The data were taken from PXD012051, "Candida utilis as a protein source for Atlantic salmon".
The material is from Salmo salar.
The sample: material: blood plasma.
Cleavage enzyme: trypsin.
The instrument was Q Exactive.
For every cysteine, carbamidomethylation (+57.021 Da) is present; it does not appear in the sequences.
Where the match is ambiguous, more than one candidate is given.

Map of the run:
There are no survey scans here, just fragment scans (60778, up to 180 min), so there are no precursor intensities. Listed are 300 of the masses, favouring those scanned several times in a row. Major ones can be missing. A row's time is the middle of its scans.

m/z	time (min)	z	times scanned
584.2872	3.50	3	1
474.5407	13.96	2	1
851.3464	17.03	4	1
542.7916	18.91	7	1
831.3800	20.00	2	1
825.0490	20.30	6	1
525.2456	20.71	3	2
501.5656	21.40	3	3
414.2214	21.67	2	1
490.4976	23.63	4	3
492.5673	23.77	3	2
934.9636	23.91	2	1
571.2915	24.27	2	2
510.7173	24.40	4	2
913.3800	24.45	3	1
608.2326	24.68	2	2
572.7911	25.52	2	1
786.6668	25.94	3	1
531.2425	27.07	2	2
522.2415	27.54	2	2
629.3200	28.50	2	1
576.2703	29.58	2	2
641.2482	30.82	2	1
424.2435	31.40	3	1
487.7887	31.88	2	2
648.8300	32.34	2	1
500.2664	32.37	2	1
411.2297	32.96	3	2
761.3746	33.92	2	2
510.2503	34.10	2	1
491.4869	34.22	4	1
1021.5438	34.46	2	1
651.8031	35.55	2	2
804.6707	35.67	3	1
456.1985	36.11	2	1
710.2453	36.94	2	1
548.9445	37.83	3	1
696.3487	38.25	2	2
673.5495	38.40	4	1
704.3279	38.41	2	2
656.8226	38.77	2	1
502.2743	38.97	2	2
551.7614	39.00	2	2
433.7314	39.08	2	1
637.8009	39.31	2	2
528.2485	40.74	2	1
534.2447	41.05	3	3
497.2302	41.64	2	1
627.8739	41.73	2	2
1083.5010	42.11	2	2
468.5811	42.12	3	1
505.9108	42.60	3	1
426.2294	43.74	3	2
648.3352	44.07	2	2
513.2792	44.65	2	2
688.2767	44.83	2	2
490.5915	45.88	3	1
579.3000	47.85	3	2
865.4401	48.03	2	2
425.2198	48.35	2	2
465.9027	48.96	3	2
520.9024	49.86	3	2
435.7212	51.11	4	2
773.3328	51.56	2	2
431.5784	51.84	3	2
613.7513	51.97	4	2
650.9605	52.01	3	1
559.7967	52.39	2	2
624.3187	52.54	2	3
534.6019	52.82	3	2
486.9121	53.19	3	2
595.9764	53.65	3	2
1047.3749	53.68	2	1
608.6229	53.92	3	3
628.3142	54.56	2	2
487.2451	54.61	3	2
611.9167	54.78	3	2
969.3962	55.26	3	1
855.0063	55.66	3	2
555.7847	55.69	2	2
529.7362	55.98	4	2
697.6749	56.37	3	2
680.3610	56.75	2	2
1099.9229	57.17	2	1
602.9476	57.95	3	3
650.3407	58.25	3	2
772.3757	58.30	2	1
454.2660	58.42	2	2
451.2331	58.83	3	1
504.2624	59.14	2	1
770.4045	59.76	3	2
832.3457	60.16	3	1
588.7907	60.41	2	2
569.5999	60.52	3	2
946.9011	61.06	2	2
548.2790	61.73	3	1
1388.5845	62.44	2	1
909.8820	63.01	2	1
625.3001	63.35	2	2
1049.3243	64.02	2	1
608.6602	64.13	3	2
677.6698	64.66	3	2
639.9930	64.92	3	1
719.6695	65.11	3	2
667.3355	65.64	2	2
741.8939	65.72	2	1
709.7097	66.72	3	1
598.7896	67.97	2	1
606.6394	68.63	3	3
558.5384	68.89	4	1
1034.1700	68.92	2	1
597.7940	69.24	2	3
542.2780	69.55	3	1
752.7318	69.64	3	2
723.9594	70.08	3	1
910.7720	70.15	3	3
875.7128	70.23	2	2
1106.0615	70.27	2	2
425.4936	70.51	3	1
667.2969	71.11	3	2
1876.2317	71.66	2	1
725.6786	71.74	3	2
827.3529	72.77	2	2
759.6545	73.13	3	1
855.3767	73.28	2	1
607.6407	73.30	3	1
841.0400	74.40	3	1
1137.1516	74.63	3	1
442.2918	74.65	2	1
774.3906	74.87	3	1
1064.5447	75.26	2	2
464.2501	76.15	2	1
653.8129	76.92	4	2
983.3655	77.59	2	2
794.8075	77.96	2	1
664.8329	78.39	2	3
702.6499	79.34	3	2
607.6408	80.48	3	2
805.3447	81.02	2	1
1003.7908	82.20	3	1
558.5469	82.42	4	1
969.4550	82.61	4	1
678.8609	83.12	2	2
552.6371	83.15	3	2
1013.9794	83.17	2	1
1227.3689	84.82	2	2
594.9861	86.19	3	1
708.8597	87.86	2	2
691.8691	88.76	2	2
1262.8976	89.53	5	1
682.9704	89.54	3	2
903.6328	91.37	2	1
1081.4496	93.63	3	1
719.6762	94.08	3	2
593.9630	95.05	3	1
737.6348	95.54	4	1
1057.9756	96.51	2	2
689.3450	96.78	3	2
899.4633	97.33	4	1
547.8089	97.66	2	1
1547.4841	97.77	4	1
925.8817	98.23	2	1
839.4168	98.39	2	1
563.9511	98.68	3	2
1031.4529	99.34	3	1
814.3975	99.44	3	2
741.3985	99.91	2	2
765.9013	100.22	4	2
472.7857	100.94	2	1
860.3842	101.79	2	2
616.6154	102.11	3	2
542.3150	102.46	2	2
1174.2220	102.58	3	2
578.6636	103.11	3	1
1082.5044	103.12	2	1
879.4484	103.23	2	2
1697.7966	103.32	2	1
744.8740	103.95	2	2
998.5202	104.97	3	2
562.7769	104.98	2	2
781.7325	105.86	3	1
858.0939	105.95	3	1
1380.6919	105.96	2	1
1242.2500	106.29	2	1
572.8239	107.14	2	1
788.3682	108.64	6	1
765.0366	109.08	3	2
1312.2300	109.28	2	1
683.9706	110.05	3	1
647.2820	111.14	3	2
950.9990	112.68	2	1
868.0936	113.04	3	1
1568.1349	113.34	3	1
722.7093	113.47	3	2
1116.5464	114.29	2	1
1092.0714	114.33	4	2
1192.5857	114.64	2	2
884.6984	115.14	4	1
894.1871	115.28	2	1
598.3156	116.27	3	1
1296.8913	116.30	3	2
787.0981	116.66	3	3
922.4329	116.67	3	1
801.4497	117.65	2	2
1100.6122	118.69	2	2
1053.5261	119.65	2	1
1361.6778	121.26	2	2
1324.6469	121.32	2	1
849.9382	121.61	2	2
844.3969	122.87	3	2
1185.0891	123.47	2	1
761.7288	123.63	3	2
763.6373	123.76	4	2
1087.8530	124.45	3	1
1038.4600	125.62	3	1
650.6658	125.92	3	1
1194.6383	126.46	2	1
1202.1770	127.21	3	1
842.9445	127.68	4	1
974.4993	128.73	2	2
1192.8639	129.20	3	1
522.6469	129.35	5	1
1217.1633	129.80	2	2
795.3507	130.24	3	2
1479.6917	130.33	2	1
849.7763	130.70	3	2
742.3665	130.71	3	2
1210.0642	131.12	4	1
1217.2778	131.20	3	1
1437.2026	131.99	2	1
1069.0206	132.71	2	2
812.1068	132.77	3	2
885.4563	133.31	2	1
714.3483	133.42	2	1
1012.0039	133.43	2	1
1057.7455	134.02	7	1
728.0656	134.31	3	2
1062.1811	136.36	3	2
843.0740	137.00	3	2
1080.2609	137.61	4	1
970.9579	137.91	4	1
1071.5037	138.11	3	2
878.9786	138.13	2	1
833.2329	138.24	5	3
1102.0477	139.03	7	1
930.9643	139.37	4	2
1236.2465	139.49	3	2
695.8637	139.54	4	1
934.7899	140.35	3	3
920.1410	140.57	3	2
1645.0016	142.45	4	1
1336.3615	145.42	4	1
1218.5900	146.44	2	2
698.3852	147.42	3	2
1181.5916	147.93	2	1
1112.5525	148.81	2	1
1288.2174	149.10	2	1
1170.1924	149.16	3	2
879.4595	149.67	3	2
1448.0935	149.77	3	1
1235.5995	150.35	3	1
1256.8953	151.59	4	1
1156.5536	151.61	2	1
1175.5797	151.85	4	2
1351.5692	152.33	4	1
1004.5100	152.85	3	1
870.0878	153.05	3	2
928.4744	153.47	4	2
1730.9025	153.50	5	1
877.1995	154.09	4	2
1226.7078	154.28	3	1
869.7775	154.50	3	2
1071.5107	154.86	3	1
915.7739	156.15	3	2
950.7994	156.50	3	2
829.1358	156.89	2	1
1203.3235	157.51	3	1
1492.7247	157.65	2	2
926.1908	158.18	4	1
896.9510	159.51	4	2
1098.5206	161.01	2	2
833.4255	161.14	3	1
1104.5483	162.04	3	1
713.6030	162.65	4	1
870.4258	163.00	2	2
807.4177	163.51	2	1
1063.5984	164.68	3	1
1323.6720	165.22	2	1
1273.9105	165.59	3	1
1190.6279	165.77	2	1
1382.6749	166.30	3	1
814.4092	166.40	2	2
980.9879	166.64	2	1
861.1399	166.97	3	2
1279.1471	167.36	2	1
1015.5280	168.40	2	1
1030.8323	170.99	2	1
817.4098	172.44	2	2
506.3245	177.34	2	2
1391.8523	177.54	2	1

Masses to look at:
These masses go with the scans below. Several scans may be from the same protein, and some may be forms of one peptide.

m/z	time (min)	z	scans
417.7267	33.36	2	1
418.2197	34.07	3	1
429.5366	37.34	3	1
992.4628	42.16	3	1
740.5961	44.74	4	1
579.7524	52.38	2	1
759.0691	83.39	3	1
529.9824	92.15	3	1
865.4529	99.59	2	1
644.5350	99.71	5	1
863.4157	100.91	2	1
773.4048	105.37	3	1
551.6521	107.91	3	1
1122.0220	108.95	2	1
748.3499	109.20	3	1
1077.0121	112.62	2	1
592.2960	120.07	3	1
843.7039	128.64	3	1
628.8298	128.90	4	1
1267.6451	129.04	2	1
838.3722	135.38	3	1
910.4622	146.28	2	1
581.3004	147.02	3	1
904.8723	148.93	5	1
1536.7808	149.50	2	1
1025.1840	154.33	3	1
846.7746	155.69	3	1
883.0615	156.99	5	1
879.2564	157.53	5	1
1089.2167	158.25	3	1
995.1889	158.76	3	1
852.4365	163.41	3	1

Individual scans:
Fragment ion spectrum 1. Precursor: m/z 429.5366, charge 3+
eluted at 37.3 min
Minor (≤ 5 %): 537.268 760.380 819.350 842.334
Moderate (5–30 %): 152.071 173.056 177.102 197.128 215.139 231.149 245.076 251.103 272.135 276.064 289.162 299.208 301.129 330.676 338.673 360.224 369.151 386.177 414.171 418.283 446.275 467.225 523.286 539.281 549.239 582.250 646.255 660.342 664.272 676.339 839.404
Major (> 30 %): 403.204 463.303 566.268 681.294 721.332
Best hit: KLGFCDYNNR (very strong)
Source protein: Complement C1q subcomponent subunit C (C1QC, B5X3K9)
Peak assignments: 403.204: y3+; 566.268: y4+; 681.294: y5+; 721.332: b6+; 386.177: y3-NH3+; 289.162: y2+; 446.275: b4+; 272.135: y2-NH3+; 276.064: CD internal; 299.208: b3+; 549.239: y4-NH3+; 418.283: a4+; 664.272: y5-NH3+

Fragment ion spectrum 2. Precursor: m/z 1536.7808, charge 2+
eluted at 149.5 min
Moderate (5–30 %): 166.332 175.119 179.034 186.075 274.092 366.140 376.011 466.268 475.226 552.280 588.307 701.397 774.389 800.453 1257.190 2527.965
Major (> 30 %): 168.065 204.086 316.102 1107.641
Best hit: TLTGNTIVFGFGGTYECFPPLVLIGNER (weak)
Source protein: Beta-2-glycoprotein 1 (APOH, C0H7U1), if the peptide is right
Peak assignments: 1107.641: y10+; 800.453: b8+; 701.397: b7+; 588.307: b6+; 475.226: y4+; 175.119: y1+

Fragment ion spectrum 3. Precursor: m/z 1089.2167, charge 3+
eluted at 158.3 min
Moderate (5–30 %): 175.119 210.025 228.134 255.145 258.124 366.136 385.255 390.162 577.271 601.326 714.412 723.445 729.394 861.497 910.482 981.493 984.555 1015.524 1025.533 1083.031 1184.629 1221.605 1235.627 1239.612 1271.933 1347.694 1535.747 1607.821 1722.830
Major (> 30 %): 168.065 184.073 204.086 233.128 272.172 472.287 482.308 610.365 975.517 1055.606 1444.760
Best hit: AWLQETWVNLAMVDYPYEANFLQPLPR isolated at M+1 (strong)
Source protein: Lysosomal Pro-X carboxypeptidase isoform X1 (prcp, A0ABM3DMQ5)
Peak assignments: 482.308: y4+; 1444.760: y12+; 272.172: y2+; 1055.606: y9+; 610.365: y5+; 723.445: y6+; 1184.629: y10+; 984.555: y8+; 258.124: b2+; 1347.694: y11+; 255.145: y2-NH3+; 1607.821: y13+; 175.119: y1+; 1722.830: y14+; 228.134: NL internal; 385.255: y3+

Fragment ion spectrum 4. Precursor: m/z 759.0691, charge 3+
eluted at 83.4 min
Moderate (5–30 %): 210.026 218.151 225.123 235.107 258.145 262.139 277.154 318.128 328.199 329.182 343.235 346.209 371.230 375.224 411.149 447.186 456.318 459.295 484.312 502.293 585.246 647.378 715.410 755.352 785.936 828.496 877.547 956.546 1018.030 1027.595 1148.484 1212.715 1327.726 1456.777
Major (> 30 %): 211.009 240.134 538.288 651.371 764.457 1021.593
Best hit: IQSETFLEDGKAQLQQIQAK (very strong)
Source protein: Type-4 ice-structuring protein (AFP4, B5X6Y1)
Peak assignments: 1027.595: y9+; 225.123: b2-NH3+; 828.496: y7+; 329.182: b3+; 1212.715: y11+; 346.209: y3+; 218.151: y2+; 459.295: y4+; 1327.726: y12+; 956.546: y8+; 328.199: y3-H2O+; 715.410: y6+; 1456.777: y13+

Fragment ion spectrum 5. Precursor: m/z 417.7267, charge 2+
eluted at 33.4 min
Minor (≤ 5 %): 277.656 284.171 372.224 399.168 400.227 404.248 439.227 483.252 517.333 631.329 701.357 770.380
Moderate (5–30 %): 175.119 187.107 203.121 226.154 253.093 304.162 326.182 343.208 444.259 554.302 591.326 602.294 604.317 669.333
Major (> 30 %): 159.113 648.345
Best hit: SVGFTPAR (very strong)
Source protein: a variant or close relative of Beta-2-microglobulin (B2m, Q9DD37)
Peak assignments: 648.345: y6+; 159.113: a2+; 175.119: y1+; 326.182: y3-NH3+; 187.107: b2+; 343.208: y3+; 444.259: y4+; 591.326: y5+

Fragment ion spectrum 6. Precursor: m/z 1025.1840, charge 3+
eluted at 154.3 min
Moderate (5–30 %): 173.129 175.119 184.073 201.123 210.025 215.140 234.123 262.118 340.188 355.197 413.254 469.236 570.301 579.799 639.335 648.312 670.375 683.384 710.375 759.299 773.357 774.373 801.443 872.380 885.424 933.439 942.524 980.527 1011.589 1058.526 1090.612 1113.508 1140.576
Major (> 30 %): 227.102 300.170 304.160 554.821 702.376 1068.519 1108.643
Best hit: TLTGNTIVFGFGGTYECFPPLVLIGN[Deamidated]ER (strong)
Source protein: Beta-2-glycoprotein 1 (APOH, C0H7U1)
Peak assignments: 1108.643: y10+; 304.160: y2+; 554.821: y10++; 702.376: y6+; 175.119: y1+; 801.443: y7+; 262.118: GFG internal; 1011.589: y9+; 683.384: b7-H2O+; 469.236: b5-H2O+; 1090.612: y10-H2O+; 215.140: b2+; 355.197: b4-H2O+

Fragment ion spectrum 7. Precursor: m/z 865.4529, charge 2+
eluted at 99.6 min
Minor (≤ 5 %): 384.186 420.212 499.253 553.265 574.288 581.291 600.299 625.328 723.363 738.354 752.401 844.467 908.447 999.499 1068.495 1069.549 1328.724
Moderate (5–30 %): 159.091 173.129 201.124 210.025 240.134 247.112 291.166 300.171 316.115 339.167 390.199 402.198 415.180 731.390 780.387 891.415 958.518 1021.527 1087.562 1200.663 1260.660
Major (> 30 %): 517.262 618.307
Best hit: SLNSQIENLLTPEGSK (very strong)
Source protein: Collagen alpha-2(I) chain isoform X1 (LOC106588939, A0A1S3Q205)
Peak assignments: 517.262: y5+; 618.307: y6+; 1087.562: y10+; 173.129: a2+; 291.166: y3+; 201.124: b2+; 731.390: y7+; 1200.663: y11+; 958.518: y9+; 402.198: b4+; 499.253: y5-H2O+; 1069.549: y10-H2O+; 600.299: y6-H2O+; 420.212: y4+; 384.186: b4-H2O+; 625.328: b6-H2O+; 844.467: y8+; 1328.724: y12+; 999.499: b9+

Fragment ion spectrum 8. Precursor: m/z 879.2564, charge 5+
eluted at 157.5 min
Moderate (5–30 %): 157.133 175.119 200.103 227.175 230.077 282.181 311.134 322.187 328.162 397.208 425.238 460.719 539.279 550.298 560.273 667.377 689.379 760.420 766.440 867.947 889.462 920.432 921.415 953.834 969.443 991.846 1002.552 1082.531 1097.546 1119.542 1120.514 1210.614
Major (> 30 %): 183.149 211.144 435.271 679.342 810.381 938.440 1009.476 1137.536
Best hit: LAPLADNMQAQLKPLAENMQAQLKPLVDNVQAQMEDLFR (strong)
Source protein: Type-4 ice-structuring protein (AFP4, B5X6Y1)
Peak assignments: 1009.476: y8+; 810.381: y6+; 938.440: y7+; 1137.536: y9+; 679.342: y5+; 183.149: PL-CO internal; 435.271: y3+; 211.144: PL internal; 1120.514: y9-NH3+; 550.298: y4+; 921.415: y7-NH3+; 282.181: b3+; 200.103: QA internal; 175.119: y1+; 397.208: PLAD internal; 920.432: y7-H2O+; 322.187: y2+; 425.238: PLVD internal; 157.133: a2+; 539.279: PLVDN internal; 230.077: DN internal; 328.162: QAQ internal; 460.719: y7-H2O++

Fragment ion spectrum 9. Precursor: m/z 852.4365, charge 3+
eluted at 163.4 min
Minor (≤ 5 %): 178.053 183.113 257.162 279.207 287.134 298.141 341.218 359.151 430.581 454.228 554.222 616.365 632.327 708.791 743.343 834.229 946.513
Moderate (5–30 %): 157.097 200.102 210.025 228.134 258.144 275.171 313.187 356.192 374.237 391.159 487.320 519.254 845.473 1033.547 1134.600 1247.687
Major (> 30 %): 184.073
Best hit: [Carbamyl]-LAQYFQDLSAQLTSTTQELVQK (strong)
Source protein: Type-4 ice-structuring protein (AFP4, B5X6Y1)
Peak assignments: 228.134: b2+; 157.097: b1+; 356.192: b3+; 1134.600: y10+; 1033.547: y9+; 519.254: b4+; 200.102: AQ internal; 845.473: y7+; 313.187: AQL internal; 275.171: y2+; 374.237: y3+; 258.144: y2-NH3+; 391.159: FQD internal; 487.320: y4+; 1247.687: y11+; 257.162: y2-H2O+; 616.365: y5+; 946.513: y8+; 554.222: YFQD internal; 341.218: LVQ internal; 287.134: SAQ internal

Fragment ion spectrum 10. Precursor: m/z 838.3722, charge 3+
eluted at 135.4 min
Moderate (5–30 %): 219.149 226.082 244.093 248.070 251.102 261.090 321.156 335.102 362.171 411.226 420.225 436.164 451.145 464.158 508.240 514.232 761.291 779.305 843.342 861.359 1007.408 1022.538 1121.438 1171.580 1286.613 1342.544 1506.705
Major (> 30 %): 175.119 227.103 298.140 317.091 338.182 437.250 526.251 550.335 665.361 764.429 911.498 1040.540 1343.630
Best hit: SCSFPEALDYGDMEFVDIVYR (very strong)
Source protein: Beta-2-glycoprotein 1 (APOH, C0H7U1)
Peak assignments: 911.498: y7+; 665.361: y5+; 550.335: y4+; 764.429: y6+; 1040.540: y8+; 526.251: PEALD internal; 298.140: PEA internal; 317.091: b3-H2O+; 437.250: y3+; 1343.630: y11+; 338.182: y2+; 227.103: PE internal; 175.119: y1+; 248.070: b2+; 1171.580: y9+; 464.158: b4-H2O+; 335.102: b3+; 321.156: y2-NH3+; 261.090: ME internal; 1286.613: y10+; 411.226: PEAL internal; 451.145: DYGD internal; 1506.705: y12+; 362.171: FVD internal; 761.291: b7-H2O+; 779.305: b7+; 1022.538: y8-H2O+; 1007.408: b9+; 420.225: y3-NH3+

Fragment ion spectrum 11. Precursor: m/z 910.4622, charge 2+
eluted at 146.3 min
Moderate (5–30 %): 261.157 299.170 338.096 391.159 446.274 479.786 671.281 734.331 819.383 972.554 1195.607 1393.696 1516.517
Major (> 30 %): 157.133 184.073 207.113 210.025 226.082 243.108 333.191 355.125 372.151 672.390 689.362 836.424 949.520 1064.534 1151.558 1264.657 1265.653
Best hit: AINQELSDLFNELWK (very strong)
Source protein: Uridylate-specific endoribonuclease (endouc, A0A1S3KQ48)
Peak assignments: 1151.558: y9+; 243.108: NQ internal; 157.133: a2+; 333.191: y2+; 372.151: NQE internal; 949.520: y7+; 836.424: y6+; 689.362: y5+; 1264.657: y10+; 1064.534: y8+; 299.170: b3+; 446.274: y3+; 391.159: FNE internal; 261.157: LF internal; 1393.696: y11+

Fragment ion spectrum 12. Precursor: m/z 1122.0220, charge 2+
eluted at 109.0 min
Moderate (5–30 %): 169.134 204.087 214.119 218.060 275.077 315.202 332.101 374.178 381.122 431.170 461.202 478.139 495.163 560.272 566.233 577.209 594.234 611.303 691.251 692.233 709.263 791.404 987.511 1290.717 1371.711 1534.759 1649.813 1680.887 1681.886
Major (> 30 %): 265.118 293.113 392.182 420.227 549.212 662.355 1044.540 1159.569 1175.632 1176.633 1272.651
Best hit: YGCNVDYVLDGPVEIECLK (very strong)
Source protein: Beta-2-glycoprotein 1 (APOH, C0H7U1)
Peak assignments: 1044.540: y9+; 1272.651: y11+; 1159.569: y10+; 420.227: y3+; 662.355: y5+; 1371.711: y12+; 594.234: b5+; 791.404: y6+; 381.122: b3+; 987.511: y8+; 495.163: b4+; 431.170: GCNV internal; 1649.813: y14+; 692.233: b6-NH3+; 577.209: b5-NH3+; 478.139: b4-NH3+; 332.101: GCN internal; 218.060: GC internal; 709.263: b6+; 214.119: NV internal; 691.251: b6-H2O+

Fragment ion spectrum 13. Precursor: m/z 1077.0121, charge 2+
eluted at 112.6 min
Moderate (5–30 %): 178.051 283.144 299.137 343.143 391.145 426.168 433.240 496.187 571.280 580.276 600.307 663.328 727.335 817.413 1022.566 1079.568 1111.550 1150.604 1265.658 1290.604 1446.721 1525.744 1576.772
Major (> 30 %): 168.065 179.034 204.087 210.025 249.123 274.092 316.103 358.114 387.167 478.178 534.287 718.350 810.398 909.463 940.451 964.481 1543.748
Best hit: FTCSIPGVYYFVFHSEAK isolated at M+1 (very strong)
Source protein: Complement C1q subcomponent subunit C (C1QC, B5X3K9)
Peak assignments: 1543.748: y13+; 249.123: b2+; 718.350: y6+; 478.178: b4-H2O+; 964.481: y8+; 391.145: b3-H2O+; 817.413: y7+; 571.280: y5+; 496.187: b4+; 1446.721: y12+; 1290.604: y10+; 580.276: PGVYY internal; 1525.744: y13-H2O+

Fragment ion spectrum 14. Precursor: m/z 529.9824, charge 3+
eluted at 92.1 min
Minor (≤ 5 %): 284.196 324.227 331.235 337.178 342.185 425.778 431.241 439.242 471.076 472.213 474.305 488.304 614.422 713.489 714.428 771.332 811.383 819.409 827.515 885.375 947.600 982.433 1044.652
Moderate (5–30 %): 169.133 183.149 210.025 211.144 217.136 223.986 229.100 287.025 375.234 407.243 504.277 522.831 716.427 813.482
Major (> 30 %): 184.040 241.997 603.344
Best hit: LFIRKDPIVITDR isolated at M+2 (moderate)
Source protein: Xin actin-binding repeat-containing protein 2-like isoform X1 (LOC106574559, A0A1S3MSC9), if the peptide is right
Peak assignments: 603.344: y5+; 813.482: y7+; 716.427: y6+; 407.243: y7++; 504.277: y4+

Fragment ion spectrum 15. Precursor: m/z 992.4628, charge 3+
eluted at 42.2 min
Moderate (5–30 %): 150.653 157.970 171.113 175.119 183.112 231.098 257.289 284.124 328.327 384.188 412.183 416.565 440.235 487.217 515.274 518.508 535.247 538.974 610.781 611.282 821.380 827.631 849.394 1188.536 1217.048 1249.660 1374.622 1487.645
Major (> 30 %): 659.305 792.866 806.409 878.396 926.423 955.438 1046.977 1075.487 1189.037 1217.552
Best hit: GLSGDLGPEGPSGPP[Oxidation]GPP[Oxidation]GPP[Oxidation]GSGGGQSHQHR (very weak)
Source protein: Complement C1q subcomponent subunit C (C1QC, B5X3K9), if the peptide is right
Peak assignments: 926.423: y19++; 792.866: y16++; 659.305: y13++; 1046.977: y22++; 1075.487: y23++; 1217.048: y26++; 1188.536: y25++; 284.124: GPE internal; 849.394: y7+; 1374.622: y14+; 821.380: y17++; 611.282: y12++ isotope; 412.183: b5-H2O+; 610.781: y12++; 440.235: y3+; 171.113: b2+; 175.119: y1+; 535.247: PP[Oxidation]GPP[Oxidation]G internal

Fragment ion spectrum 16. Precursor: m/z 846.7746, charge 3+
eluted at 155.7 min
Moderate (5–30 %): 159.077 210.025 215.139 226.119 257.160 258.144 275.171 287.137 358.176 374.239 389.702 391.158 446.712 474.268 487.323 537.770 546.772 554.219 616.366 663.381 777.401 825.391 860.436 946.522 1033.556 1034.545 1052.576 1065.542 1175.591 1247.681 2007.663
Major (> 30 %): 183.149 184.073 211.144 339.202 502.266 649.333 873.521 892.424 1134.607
Against scan 9, the neutral mass is about 16.99 Da lighter. Shared peaks include scan 9's y2+, y3+, y4+, y5+, y8+, y9+, y10+ and y11+. Shifted by that mass: scan 9's b2+ to 211.144, b3+ to 339.202, b4+ to 502.266.
Best hit: [Delta:H(2)C(2)]-LAQYFQDLSAQLTSTTQELVQK (strong)
Source protein: Type-4 ice-structuring protein (AFP4, B5X6Y1)
Peak assignments: 339.202: b3+; 502.266: b4+; 892.424: b7+; 1134.607: y10+; 211.144: b2+; 649.333: b5+; 183.149: a2+; 374.239: y3+; 946.522: y8+; 287.137: SAQ internal; 1247.681: y11+; 1033.556: y9+; 258.144: y2-NH3+; 474.268: a4+; 275.171: y2+; 487.323: y4+; 257.160: y2-H2O+; 616.366: y5+; 215.139: LT internal; 391.158: FQD internal; 159.077: SA internal

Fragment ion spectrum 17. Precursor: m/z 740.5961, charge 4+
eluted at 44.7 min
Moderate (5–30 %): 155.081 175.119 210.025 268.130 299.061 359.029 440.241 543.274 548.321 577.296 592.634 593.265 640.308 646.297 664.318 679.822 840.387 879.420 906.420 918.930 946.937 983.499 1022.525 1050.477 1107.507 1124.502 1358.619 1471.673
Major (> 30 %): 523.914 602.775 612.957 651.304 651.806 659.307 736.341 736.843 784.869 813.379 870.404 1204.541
Best hit: GLSGDLGPEGPSGPP[Oxidation]GPP[Oxidation]GPPGSGGGQSHQHR (moderate)
Source protein: Complement C1q subcomponent subunit C (C1QC, B5X3K9), if the peptide is right
Peak assignments: 784.869: y16++; 651.806: y13++ isotope; 651.304: y13++; 736.843: y15++ isotope; 736.341: y15++; 813.379: y17++; 1204.541: y12+; 602.775: y12++; 679.822: y14++; 175.119: y1+; 1124.502: b13+; 664.318: y5+; 155.081: GP internal; 1471.673: y15+; 577.296: y4+; 946.937: y20++; 1107.507: y11+; 1358.619: y14+; 268.130: GPP[Oxidation] internal; 1050.477: y10+; 906.420: y8+; 543.274: b6+; 440.241: y3+

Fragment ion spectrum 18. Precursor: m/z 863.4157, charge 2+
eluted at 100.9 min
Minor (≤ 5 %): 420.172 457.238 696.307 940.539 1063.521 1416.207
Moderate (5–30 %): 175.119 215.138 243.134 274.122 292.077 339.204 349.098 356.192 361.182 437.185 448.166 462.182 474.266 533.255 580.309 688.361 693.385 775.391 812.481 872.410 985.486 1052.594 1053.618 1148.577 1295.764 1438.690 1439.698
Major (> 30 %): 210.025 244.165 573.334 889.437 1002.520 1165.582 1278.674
Best hit: VGMCLYLNSDVLGER (very strong)
Source protein: Complement C1q subcomponent subunit C (C1QC, B5X3K9)
Peak assignments: 1165.582: y10+; 1002.520: y9+; 889.437: y8+; 1278.674: y11+; 573.334: y5+; 175.119: y1+; 775.391: y7+; 349.098: GMC internal; 274.122: CL internal; 872.410: y8-NH3+; 361.182: y3+; 437.185: CLY internal; 688.361: y6+; 474.266: y4+; 292.077: MC internal; 1439.698: y12+ isotope; 1438.690: y12+; 448.166: b4+; 985.486: y9-NH3+; 462.182: GMCL internal; 457.238: y4-NH3+; 420.172: a4+

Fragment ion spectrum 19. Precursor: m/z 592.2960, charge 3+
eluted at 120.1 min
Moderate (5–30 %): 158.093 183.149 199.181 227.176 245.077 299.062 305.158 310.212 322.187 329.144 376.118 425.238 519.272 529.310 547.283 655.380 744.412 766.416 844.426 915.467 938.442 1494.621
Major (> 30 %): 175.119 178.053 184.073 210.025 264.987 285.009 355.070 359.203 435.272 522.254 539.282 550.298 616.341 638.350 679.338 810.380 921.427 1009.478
Compared with scan 8, the neutral mass is about 2617.38 Da lighter. The peaks in common include scan 8's y1+, y2+, y3+, y4+, y5+, y6+, y7+ and y8+.
Best hit: PLVDNVQAQMEDLFR (very strong)
Source protein: Type-4 ice-structuring protein (AFP4, B5X6Y1)
Peak assignments: 539.282: b5+; 810.380: y6+; 175.119: y1+; 435.272: y3+; 679.338: y5+; 550.298: y4+; 1009.478: y8+; 522.254: b5-NH3+; 638.350: b6+; 322.187: y2+; 183.149: a2+; 425.238: b4+; 938.442: y7+; 310.212: b3+; 329.144: VDN internal; 376.118: MED internal; 766.416: b7+; 305.158: y2-NH3+; 245.077: ED internal; 158.093: y1-NH3+

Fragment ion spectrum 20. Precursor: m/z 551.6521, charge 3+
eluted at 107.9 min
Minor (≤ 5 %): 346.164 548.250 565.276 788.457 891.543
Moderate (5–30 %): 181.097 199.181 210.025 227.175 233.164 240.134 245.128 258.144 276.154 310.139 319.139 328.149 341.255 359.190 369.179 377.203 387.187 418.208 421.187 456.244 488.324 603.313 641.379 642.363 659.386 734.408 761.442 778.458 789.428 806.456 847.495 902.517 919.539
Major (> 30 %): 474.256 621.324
Best hit: KIVFNGFLLFPTEK (very strong)
Source protein: Complement C1q subcomponent subunit C (C1QC, B5X3K9)
Peak assignments: 474.256: y4+; 621.324: y5+; 734.408: y6+; 659.386: b6+; 456.244: y4-H2O+; 806.456: b7+; 377.203: y3+; 258.144: y2-H2O+; 919.539: b8+; 642.363: b6-NH3+; 276.154: y2+; 310.139: PTE-H2O internal; 847.495: y7+; 319.139: FNG internal; 199.181: LL-CO internal; 328.149: PTE internal; 341.255: b3+; 603.313: y5-H2O+; 789.428: b7-NH3+; 227.175: LL internal; 359.190: y3-H2O+; 488.324: b4+; 778.458: a7+; 418.208: VFNG internal; 641.379: b6-H2O+; 245.128: FP internal; 902.517: b8-NH3+; 891.543: a8+

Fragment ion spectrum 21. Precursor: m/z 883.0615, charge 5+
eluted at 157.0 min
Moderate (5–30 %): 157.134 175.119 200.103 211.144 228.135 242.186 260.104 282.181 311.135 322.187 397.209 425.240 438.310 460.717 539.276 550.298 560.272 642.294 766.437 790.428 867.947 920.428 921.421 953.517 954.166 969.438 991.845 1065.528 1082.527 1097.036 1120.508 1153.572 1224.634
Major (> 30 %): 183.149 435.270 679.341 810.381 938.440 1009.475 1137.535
Best hit: LAPLADNMQAQLKPLAENM[Oxidation]QAQLKPLVDNVQAQMEDLFR isolated at M+3 (weak); alternatively LAPLADNM[Oxidation]QAQLKPLAENMQAQLKPLVDNVQAQMEDLFR isolated at M+3 (very weak)
Too few site-determining ions to place the modification firmly.
Source protein: Type-4 ice-structuring protein (AFP4, B5X6Y1), if the peptide is right
Peak assignments, assuming the first: 1009.475: y8+; 810.381: y6+; 938.440: y7+; 1137.535: y9+; 679.341: y5+; 183.149: PL-CO internal; 435.270: y3+; 211.144: PL internal; 550.298: y4+; 921.421: y7-NH3+; 1120.508: y9-NH3+; 200.103: QA internal; 397.209: PLAD internal; 282.181: b3+; 175.119: y1+; 920.428: y7-H2O+; 228.135: VQ internal; 322.187: y2+; 157.134: a2+; 1153.572: b11+; 425.240: PLVD internal; 438.310: KPLV internal; 260.104: MQ internal; 242.186: LK internal; 642.294: PLADNM internal; 460.717: y7-H2O++

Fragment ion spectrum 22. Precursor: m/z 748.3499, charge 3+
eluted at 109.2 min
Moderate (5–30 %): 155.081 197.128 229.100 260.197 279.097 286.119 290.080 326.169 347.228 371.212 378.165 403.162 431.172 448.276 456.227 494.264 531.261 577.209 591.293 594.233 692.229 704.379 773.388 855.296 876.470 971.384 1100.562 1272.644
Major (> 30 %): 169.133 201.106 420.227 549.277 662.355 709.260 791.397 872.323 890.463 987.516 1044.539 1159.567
Same neutral mass as scan 12, in a different charge state and at about the same time. The peaks in common include that scan's b6+, y3+, y5+, y6+, y8+, y9+, y10+ and y11+.
Best hit: YGCNVDYVLDGPVEIECLK (very strong)
Source protein: Beta-2-glycoprotein 1 (APOH, C0H7U1)
Peak assignments: 791.397: y6+; 662.355: y5+; 420.227: y3+; 1159.567: y10+; 987.516: y8+; 1044.539: y9+; 169.133: PV-CO internal; 872.323: b7+; 890.463: y7+; 709.260: b6+; 594.233: b5+; 260.197: y2+; 155.081: GP internal; 773.388: y6-H2O+; 326.169: PVE internal; 855.296: b7-NH3+; 494.264: y8++; 971.384: b8+; 197.128: PV internal; 403.162: IEC internal; 378.165: VDY internal; 531.261: y4-H2O+; 279.097: DY internal; 1272.644: y11+; 692.229: b6-NH3+; 290.080: EC internal; 577.209: b5-NH3+; 431.172: GCNV internal

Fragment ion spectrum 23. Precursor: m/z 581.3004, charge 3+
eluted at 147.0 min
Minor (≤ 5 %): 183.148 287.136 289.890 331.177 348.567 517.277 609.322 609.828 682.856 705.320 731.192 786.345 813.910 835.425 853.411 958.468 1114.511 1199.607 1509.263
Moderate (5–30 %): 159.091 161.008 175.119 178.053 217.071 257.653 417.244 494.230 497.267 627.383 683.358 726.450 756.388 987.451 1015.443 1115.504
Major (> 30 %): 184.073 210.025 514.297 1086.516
Best hit: unidentified

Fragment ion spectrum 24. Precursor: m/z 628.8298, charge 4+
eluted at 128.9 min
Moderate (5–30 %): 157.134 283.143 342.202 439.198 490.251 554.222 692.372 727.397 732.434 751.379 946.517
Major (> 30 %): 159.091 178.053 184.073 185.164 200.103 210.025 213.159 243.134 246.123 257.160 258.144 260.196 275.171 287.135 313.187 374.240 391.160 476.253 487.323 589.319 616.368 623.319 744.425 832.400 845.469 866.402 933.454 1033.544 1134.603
Relative to scan 16, this peptide measures about 26.01 Da lighter. Shared peaks include scan 16's y2+, y3+, y4+, y5+, y8+, y9+ and y10+. Shifted by that mass: that scan's b3+ to 313.187, b4+ to 476.253, b5+ to 623.319, b7+ to 866.402.
Best hit: LAQYFQDLSAQLTSTTQELVQK (very strong)
Source protein: Type-4 ice-structuring protein (AFP4, B5X6Y1)
Peak assignments: 313.187: b3+; 616.368: y5+; 200.103: AQ internal; 374.240: y3+; 866.402: b7+; 1134.603: y10+; 258.144: y2-NH3+; 476.253: b4+; 1033.544: y9+; 243.134: EL internal; 845.469: y7+; 275.171: y2+; 287.135: SAQ internal; 487.323: y4+; 744.425: y6+; 391.160: FQD internal; 623.319: b5+; 257.160: y2-H2O+; 727.397: y6-NH3+; 342.202: ELV internal; 946.517: y8+; 157.134: a2+; 751.379: b6+; 439.198: QYF internal; 554.222: YFQD internal
Likely interfering peptide: LVLEVWTLTNEVDDLK, charge 3, m/z 629.68; its peaks: 213.159: b2+; 260.196: y2+; 490.251: y4+; 589.319: y5+; 832.400: y7+; 933.454: y8+

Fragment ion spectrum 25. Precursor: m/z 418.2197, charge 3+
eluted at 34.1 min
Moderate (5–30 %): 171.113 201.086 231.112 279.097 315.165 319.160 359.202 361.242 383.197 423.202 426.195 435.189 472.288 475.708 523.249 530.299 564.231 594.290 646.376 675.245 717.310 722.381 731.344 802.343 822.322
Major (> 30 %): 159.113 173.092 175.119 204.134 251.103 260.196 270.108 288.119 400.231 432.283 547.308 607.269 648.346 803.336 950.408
Best hit: AKDYEVDATIK (very strong)
Source protein: Collagen alpha-2(I) chain isoform X1 (LOC106588939, A0A1S3Q205)
Peak assignments: 547.308: y5+; 260.196: y2+; 288.119: DAT internal; 432.283: y4+; 270.108: DAT-H2O internal; 607.269: b5+; 361.242: y3+; 646.376: y6+; 315.165: b3+

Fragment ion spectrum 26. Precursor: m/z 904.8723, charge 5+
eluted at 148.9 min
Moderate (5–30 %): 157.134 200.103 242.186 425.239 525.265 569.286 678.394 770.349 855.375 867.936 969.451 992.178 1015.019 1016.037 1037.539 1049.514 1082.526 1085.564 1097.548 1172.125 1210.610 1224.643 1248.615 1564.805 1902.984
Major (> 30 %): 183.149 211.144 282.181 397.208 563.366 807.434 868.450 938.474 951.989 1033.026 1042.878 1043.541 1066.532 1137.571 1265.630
Compared with scan 8, this peptide measures about 128.08 Da heavier. The peaks in common include that scan's b3+. Moved by the same mass: scan 8's y5+ to 807.434 (y6+ here), y6+ to 938.474 (y7+ here), y7+ to 1066.532 (y8+ here), y8+ to 1137.571 (y9+ here), y9+ to 1265.630 (y10+ here).
Best hit: LAPLADNMQAQLKPLAENMQAQLKPLVDNVQAQMEDLFRK (strong)
Source protein: Type-4 ice-structuring protein (AFP4, B5X6Y1)
Peak assignments: 1137.571: y9+; 183.149: PL-CO internal; 951.989: y16++; 938.474: y7+; 211.144: PL internal; 1066.532: y8+; 1265.630: y10+; 807.434: y6+; 1042.878: y27+++; 282.181: b3+; 563.366: y4+; 397.208: PLAD internal; 157.134: a2+; 1016.037: y17++; 1085.564: y28+++; 200.103: QA internal; 1049.514: y8-NH3+; 678.394: y5+; 242.186: LK internal; 525.265: PLAEN internal; 1902.984: y16+; 425.239: PLVD internal; 569.286: y9++; 1172.125: y20++

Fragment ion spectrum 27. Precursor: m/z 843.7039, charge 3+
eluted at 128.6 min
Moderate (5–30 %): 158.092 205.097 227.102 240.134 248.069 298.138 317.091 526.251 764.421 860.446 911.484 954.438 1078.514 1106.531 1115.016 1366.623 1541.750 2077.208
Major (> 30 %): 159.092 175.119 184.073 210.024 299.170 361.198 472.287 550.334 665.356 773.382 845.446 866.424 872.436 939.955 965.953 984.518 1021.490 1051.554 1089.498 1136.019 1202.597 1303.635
Relative to scan 10, the neutral mass is about 16.00 Da heavier. The peaks in common include scan 10's b2+, y1+, y4+, y5+, y6+ and y7+.
Best hit: SCSFPEALDYGDM[Oxidation]EFVDIVYR (strong)
Source protein: Beta-2-glycoprotein 1 (APOH, C0H7U1)
Peak assignments: 175.119: y1+; 1089.498: y18-NH3++; 665.356: y5+; 550.334: y4+; 911.484: y7+; 317.091: b3-H2O+; 158.092: y1-NH3+; 248.069: b2+; 764.421: y6+

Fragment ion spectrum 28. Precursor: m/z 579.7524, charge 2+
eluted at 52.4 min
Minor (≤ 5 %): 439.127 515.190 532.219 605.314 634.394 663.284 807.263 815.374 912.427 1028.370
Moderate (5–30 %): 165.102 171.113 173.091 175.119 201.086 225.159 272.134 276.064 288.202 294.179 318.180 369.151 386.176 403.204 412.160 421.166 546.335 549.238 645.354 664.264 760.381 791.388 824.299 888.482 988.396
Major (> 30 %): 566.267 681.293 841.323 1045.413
Relative to scan 1, this peptide measures about 128.10 Da lighter. Recurring here: that scan's y3+, y4+ and y5+. Moved by the same mass: scan 1's b3+ to 171.113 (b2+ here), b4+ to 318.180 (b3+ here).
Best hit: LGFCDYNNR (very strong)
Source protein: Complement C1q subcomponent subunit C (C1QC, B5X3K9)
Peak assignments: 566.267: y4+; 841.323: y6+; 681.293: y5+; 1045.413: y8+; 175.119: y1+; 988.396: y7+; 403.204: y3+; 276.064: CD internal; 171.113: b2+; 824.299: y6-NH3+; 549.238: y4-NH3+; 272.134: y2-NH3+; 386.176: y3-NH3+; 421.166: y6++; 318.180: b3+; 664.264: y5-NH3+; 412.160: y6-H2O++; 439.127: CDY internal; 663.284: y5-H2O+

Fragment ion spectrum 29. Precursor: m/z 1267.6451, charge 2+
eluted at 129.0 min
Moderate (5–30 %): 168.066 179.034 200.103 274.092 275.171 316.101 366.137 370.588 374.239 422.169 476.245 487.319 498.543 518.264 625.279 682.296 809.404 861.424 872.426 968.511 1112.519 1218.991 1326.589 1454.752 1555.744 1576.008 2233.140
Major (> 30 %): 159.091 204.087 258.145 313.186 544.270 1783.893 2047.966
Best hit: LAQYFQDLSAQLTSTTQELVQK and a sodium ion in place of a proton (+21.982 Da), position not fixed by the fragments (weak)
Source protein: Type-4 ice-structuring protein (AFP4, B5X6Y1), if the peptide is right
Peak assignments: 313.186: b3+; 258.145: y2-NH3+; 2047.966: b18+; 1783.893: y16+; 275.171: y2+; 487.319: y4+; 374.239: y3+; 968.511: y8+; 476.245: b4+

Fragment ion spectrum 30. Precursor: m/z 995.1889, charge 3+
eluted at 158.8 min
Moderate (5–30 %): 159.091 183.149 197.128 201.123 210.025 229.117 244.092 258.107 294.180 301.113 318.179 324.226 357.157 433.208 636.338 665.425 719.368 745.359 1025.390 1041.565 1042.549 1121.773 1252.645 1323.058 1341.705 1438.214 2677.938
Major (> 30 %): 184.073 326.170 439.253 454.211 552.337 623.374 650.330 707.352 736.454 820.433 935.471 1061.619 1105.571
Best hit: LPILDIAPLDIGGADQEFGLDIGPVCFK (strong)
Source protein: Collagen alpha-2(I) chain isoform X1 (LOC106588939, A0A1S3Q205)
Peak assignments: 707.352: y6+; 1105.571: y10+; 454.211: y3+; 935.471: y8+; 439.253: PILD internal; 820.433: y7+; 1061.619: b10+; 623.374: PILDIA internal; 650.330: y5+; 736.454: b7+; 552.337: b5+; 326.170: PLD internal; 324.226: b3+; 183.149: a2+; 244.092: DQ internal; 665.425: b6+; 1252.645: y11+; 201.123: LD-CO internal; 294.180: y2+; 197.128: PV internal; 301.113: GGAD internal; 357.157: PVC internal; 318.179: FGL internal; 433.208: FGLD internal; 258.107: QE internal; 229.117: LD internal

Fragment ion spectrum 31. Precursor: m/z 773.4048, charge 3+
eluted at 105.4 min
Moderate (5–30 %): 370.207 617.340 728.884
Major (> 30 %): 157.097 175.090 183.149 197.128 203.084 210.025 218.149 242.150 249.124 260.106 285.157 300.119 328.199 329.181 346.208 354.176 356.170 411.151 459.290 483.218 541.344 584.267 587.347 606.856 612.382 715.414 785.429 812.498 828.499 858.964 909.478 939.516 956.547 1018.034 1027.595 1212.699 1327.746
Relative to scan 4, the neutral mass is about 43.01 Da heavier. Shared peaks include scan 4's y3+, y4+, y6+, y7+, y8+, y9+, y11+ and y12+.
Best hit: [Carbamyl]-IQSETFLEDGKAQLQQIQAK (strong)
Source protein: Type-4 ice-structuring protein (AFP4, B5X6Y1)
Peak assignments: 1027.595: y9+; 242.150: QL internal; 285.157: b2+; 785.429: y14++; 828.499: y7+; 157.097: b1+; 715.414: y6+; 956.547: y8+; 329.181: y3-NH3+; 218.149: y2+; 328.199: y3-H2O+; 1327.746: y12+; 346.208: y3+; 606.856: y11++; 587.347: y5+; 354.176: b3-H2O+; 1212.699: y11+; 459.290: y4+; 483.218: b4-H2O+; 249.124: TF internal; 858.964: y15++; 909.478: y16++; 939.516: y8-NH3+; 584.267: b5-H2O+; 370.207: QLQ internal; 728.884: y13++

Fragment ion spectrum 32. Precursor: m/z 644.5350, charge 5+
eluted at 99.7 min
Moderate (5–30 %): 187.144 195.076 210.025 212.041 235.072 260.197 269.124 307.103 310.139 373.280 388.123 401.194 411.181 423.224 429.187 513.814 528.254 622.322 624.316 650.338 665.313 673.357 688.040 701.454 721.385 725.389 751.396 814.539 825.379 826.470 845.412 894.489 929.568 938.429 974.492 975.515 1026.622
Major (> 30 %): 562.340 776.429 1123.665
Best hit: NPGNFGDKNTLICHVSGFHPPDISIQLLK (strong)
Source protein: Beta-2-microglobulin (B2m, Q9DD37)
Peak assignments: 562.340: y10++; 776.429: y14++; 1123.665: y10+; 1026.622: y9+; 260.197: y2+; 429.187: SGFH internal; 513.814: y9++; 894.489: y16++; 195.076: b2-NH3+; 814.539: y7+; 423.224: PPDI internal; 269.124: b3+; 701.454: y6+; 310.139: PPD internal; 929.568: y8+; 411.181: ICH internal; 373.280: y3+; 187.144: y3++

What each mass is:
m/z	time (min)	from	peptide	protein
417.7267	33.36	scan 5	SVGFTPAR	a variant or close relative of B2m
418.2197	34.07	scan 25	AKDYEVDATIK	Collagen alpha-2(I) chain isoform X1 (A0A1S3Q205)
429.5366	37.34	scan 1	KLGFCDYNNR	C1QC
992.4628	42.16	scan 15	GLSGDLGPEGPSGPP[Oxidation]GPP[Oxidation]GPP[Oxidation]GSGGGQSHQHR (only a guess)	C1QC, if the peptide is right
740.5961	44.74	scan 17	GLSGDLGPEGPSGPP[Oxidation]GPP[Oxidation]GPPGSGGGQSHQHR (uncertain)	C1QC, if the peptide is right
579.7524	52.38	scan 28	LGFCDYNNR	C1QC
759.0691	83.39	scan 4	IQSETFLEDGKAQLQQIQAK	AFP4
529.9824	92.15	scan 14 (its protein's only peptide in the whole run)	LFIRKDPIVITDR isolated at M+2 (uncertain)	Xin actin-binding repeat-containing protein 2-like isoform X1 (A0A1S3MSC9), if the peptide is right (rests on one peptide)
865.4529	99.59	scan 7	SLNSQIENLLTPEGSK	Collagen alpha-2(I) chain isoform X1 (A0A1S3Q205)
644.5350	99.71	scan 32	NPGNFGDKNTLICHVSGFHPPDISIQLLK	B2m
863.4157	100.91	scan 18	VGMCLYLNSDVLGER	C1QC
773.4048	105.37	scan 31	[Carbamyl]-IQSETFLEDGKAQLQQIQAK	AFP4
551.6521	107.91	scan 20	KIVFNGFLLFPTEK	C1QC
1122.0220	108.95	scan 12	YGCNVDYVLDGPVEIECLK	APOH
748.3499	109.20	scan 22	YGCNVDYVLDGPVEIECLK	APOH
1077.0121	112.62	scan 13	FTCSIPGVYYFVFHSEAK isolated at M+1	C1QC
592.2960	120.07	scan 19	PLVDNVQAQMEDLFR	AFP4
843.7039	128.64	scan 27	SCSFPEALDYGDM[Oxidation]EFVDIVYR	APOH
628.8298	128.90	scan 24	LAQYFQDLSAQLTSTTQELVQK	AFP4
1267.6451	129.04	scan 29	LAQYFQDLSAQLTSTTQELVQK with a sodium ion in place of a proton (+21.982 Da) (unlocalised) (only a guess)	AFP4, if the peptide is right
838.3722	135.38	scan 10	SCSFPEALDYGDMEFVDIVYR	APOH
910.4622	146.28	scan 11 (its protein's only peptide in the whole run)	AINQELSDLFNELWK	endouc (rests on one peptide)
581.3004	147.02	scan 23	unlabelled	-
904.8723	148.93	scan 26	LAPLADNMQAQLKPLAENMQAQLKPLVDNVQAQMEDLFRK	AFP4
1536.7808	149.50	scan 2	TLTGNTIVFGFGGTYECFPPLVLIGNER (uncertain)	APOH, if the peptide is right
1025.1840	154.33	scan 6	TLTGNTIVFGFGGTYECFPPLVLIGN[Deamidated]ER	APOH
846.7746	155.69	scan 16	[Delta:H(2)C(2)]-LAQYFQDLSAQLTSTTQELVQK	AFP4
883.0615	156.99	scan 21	LAPLADNMQAQLKPLAENM[Oxidation]QAQLKPLVDNVQAQMEDLFR isolated at M+3 (uncertain)	AFP4, if the peptide is right
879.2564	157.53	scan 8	LAPLADNMQAQLKPLAENMQAQLKPLVDNVQAQMEDLFR	AFP4
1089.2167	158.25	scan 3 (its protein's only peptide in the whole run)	AWLQETWVNLAMVDYPYEANFLQPLPR isolated at M+1	prcp (rests on one peptide)
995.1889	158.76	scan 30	LPILDIAPLDIGGADQEFGLDIGPVCFK	Collagen alpha-2(I) chain isoform X1 (A0A1S3Q205)
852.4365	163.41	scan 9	[Carbamyl]-LAQYFQDLSAQLTSTTQELVQK	AFP4

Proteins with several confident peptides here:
- Scans 1, 13, 18, 20 and 28: 5 peptides of Complement C1q subcomponent subunit C (C1QC, B5X3K9). These scans cover residues 151-193 and 234-247 of its 247 residues. Scans 15 and 17 may belong here too.
- Scans 4, 8, 9, 16, 19, 24, 26 and 31: 5 peptides of Type-4 ice-structuring protein (AFP4, B5X6Y1). These scans cover residues 29-110 of its 120 residues. Scans 21 and 29 may belong here too.
- Scans 5 and 32: 2 peptides of Beta-2-microglobulin (B2m, Q9DD37) or of its close relatives.
- Scans 6, 10, 12, 22 and 27: 3 peptides of Beta-2-glycoprotein 1 (APOH, C0H7U1). These scans cover residues 85-105, 160-187 and 234-252 of its 350 residues. Scan 2 may belong here too.
- Scans 7, 25 and 30: 3 peptides of Collagen alpha-2(I) chain isoform X1 (LOC106588939, A0A1S3Q205). These scans cover residues 1120-1146 and 1329-1356 of its 1356 residues.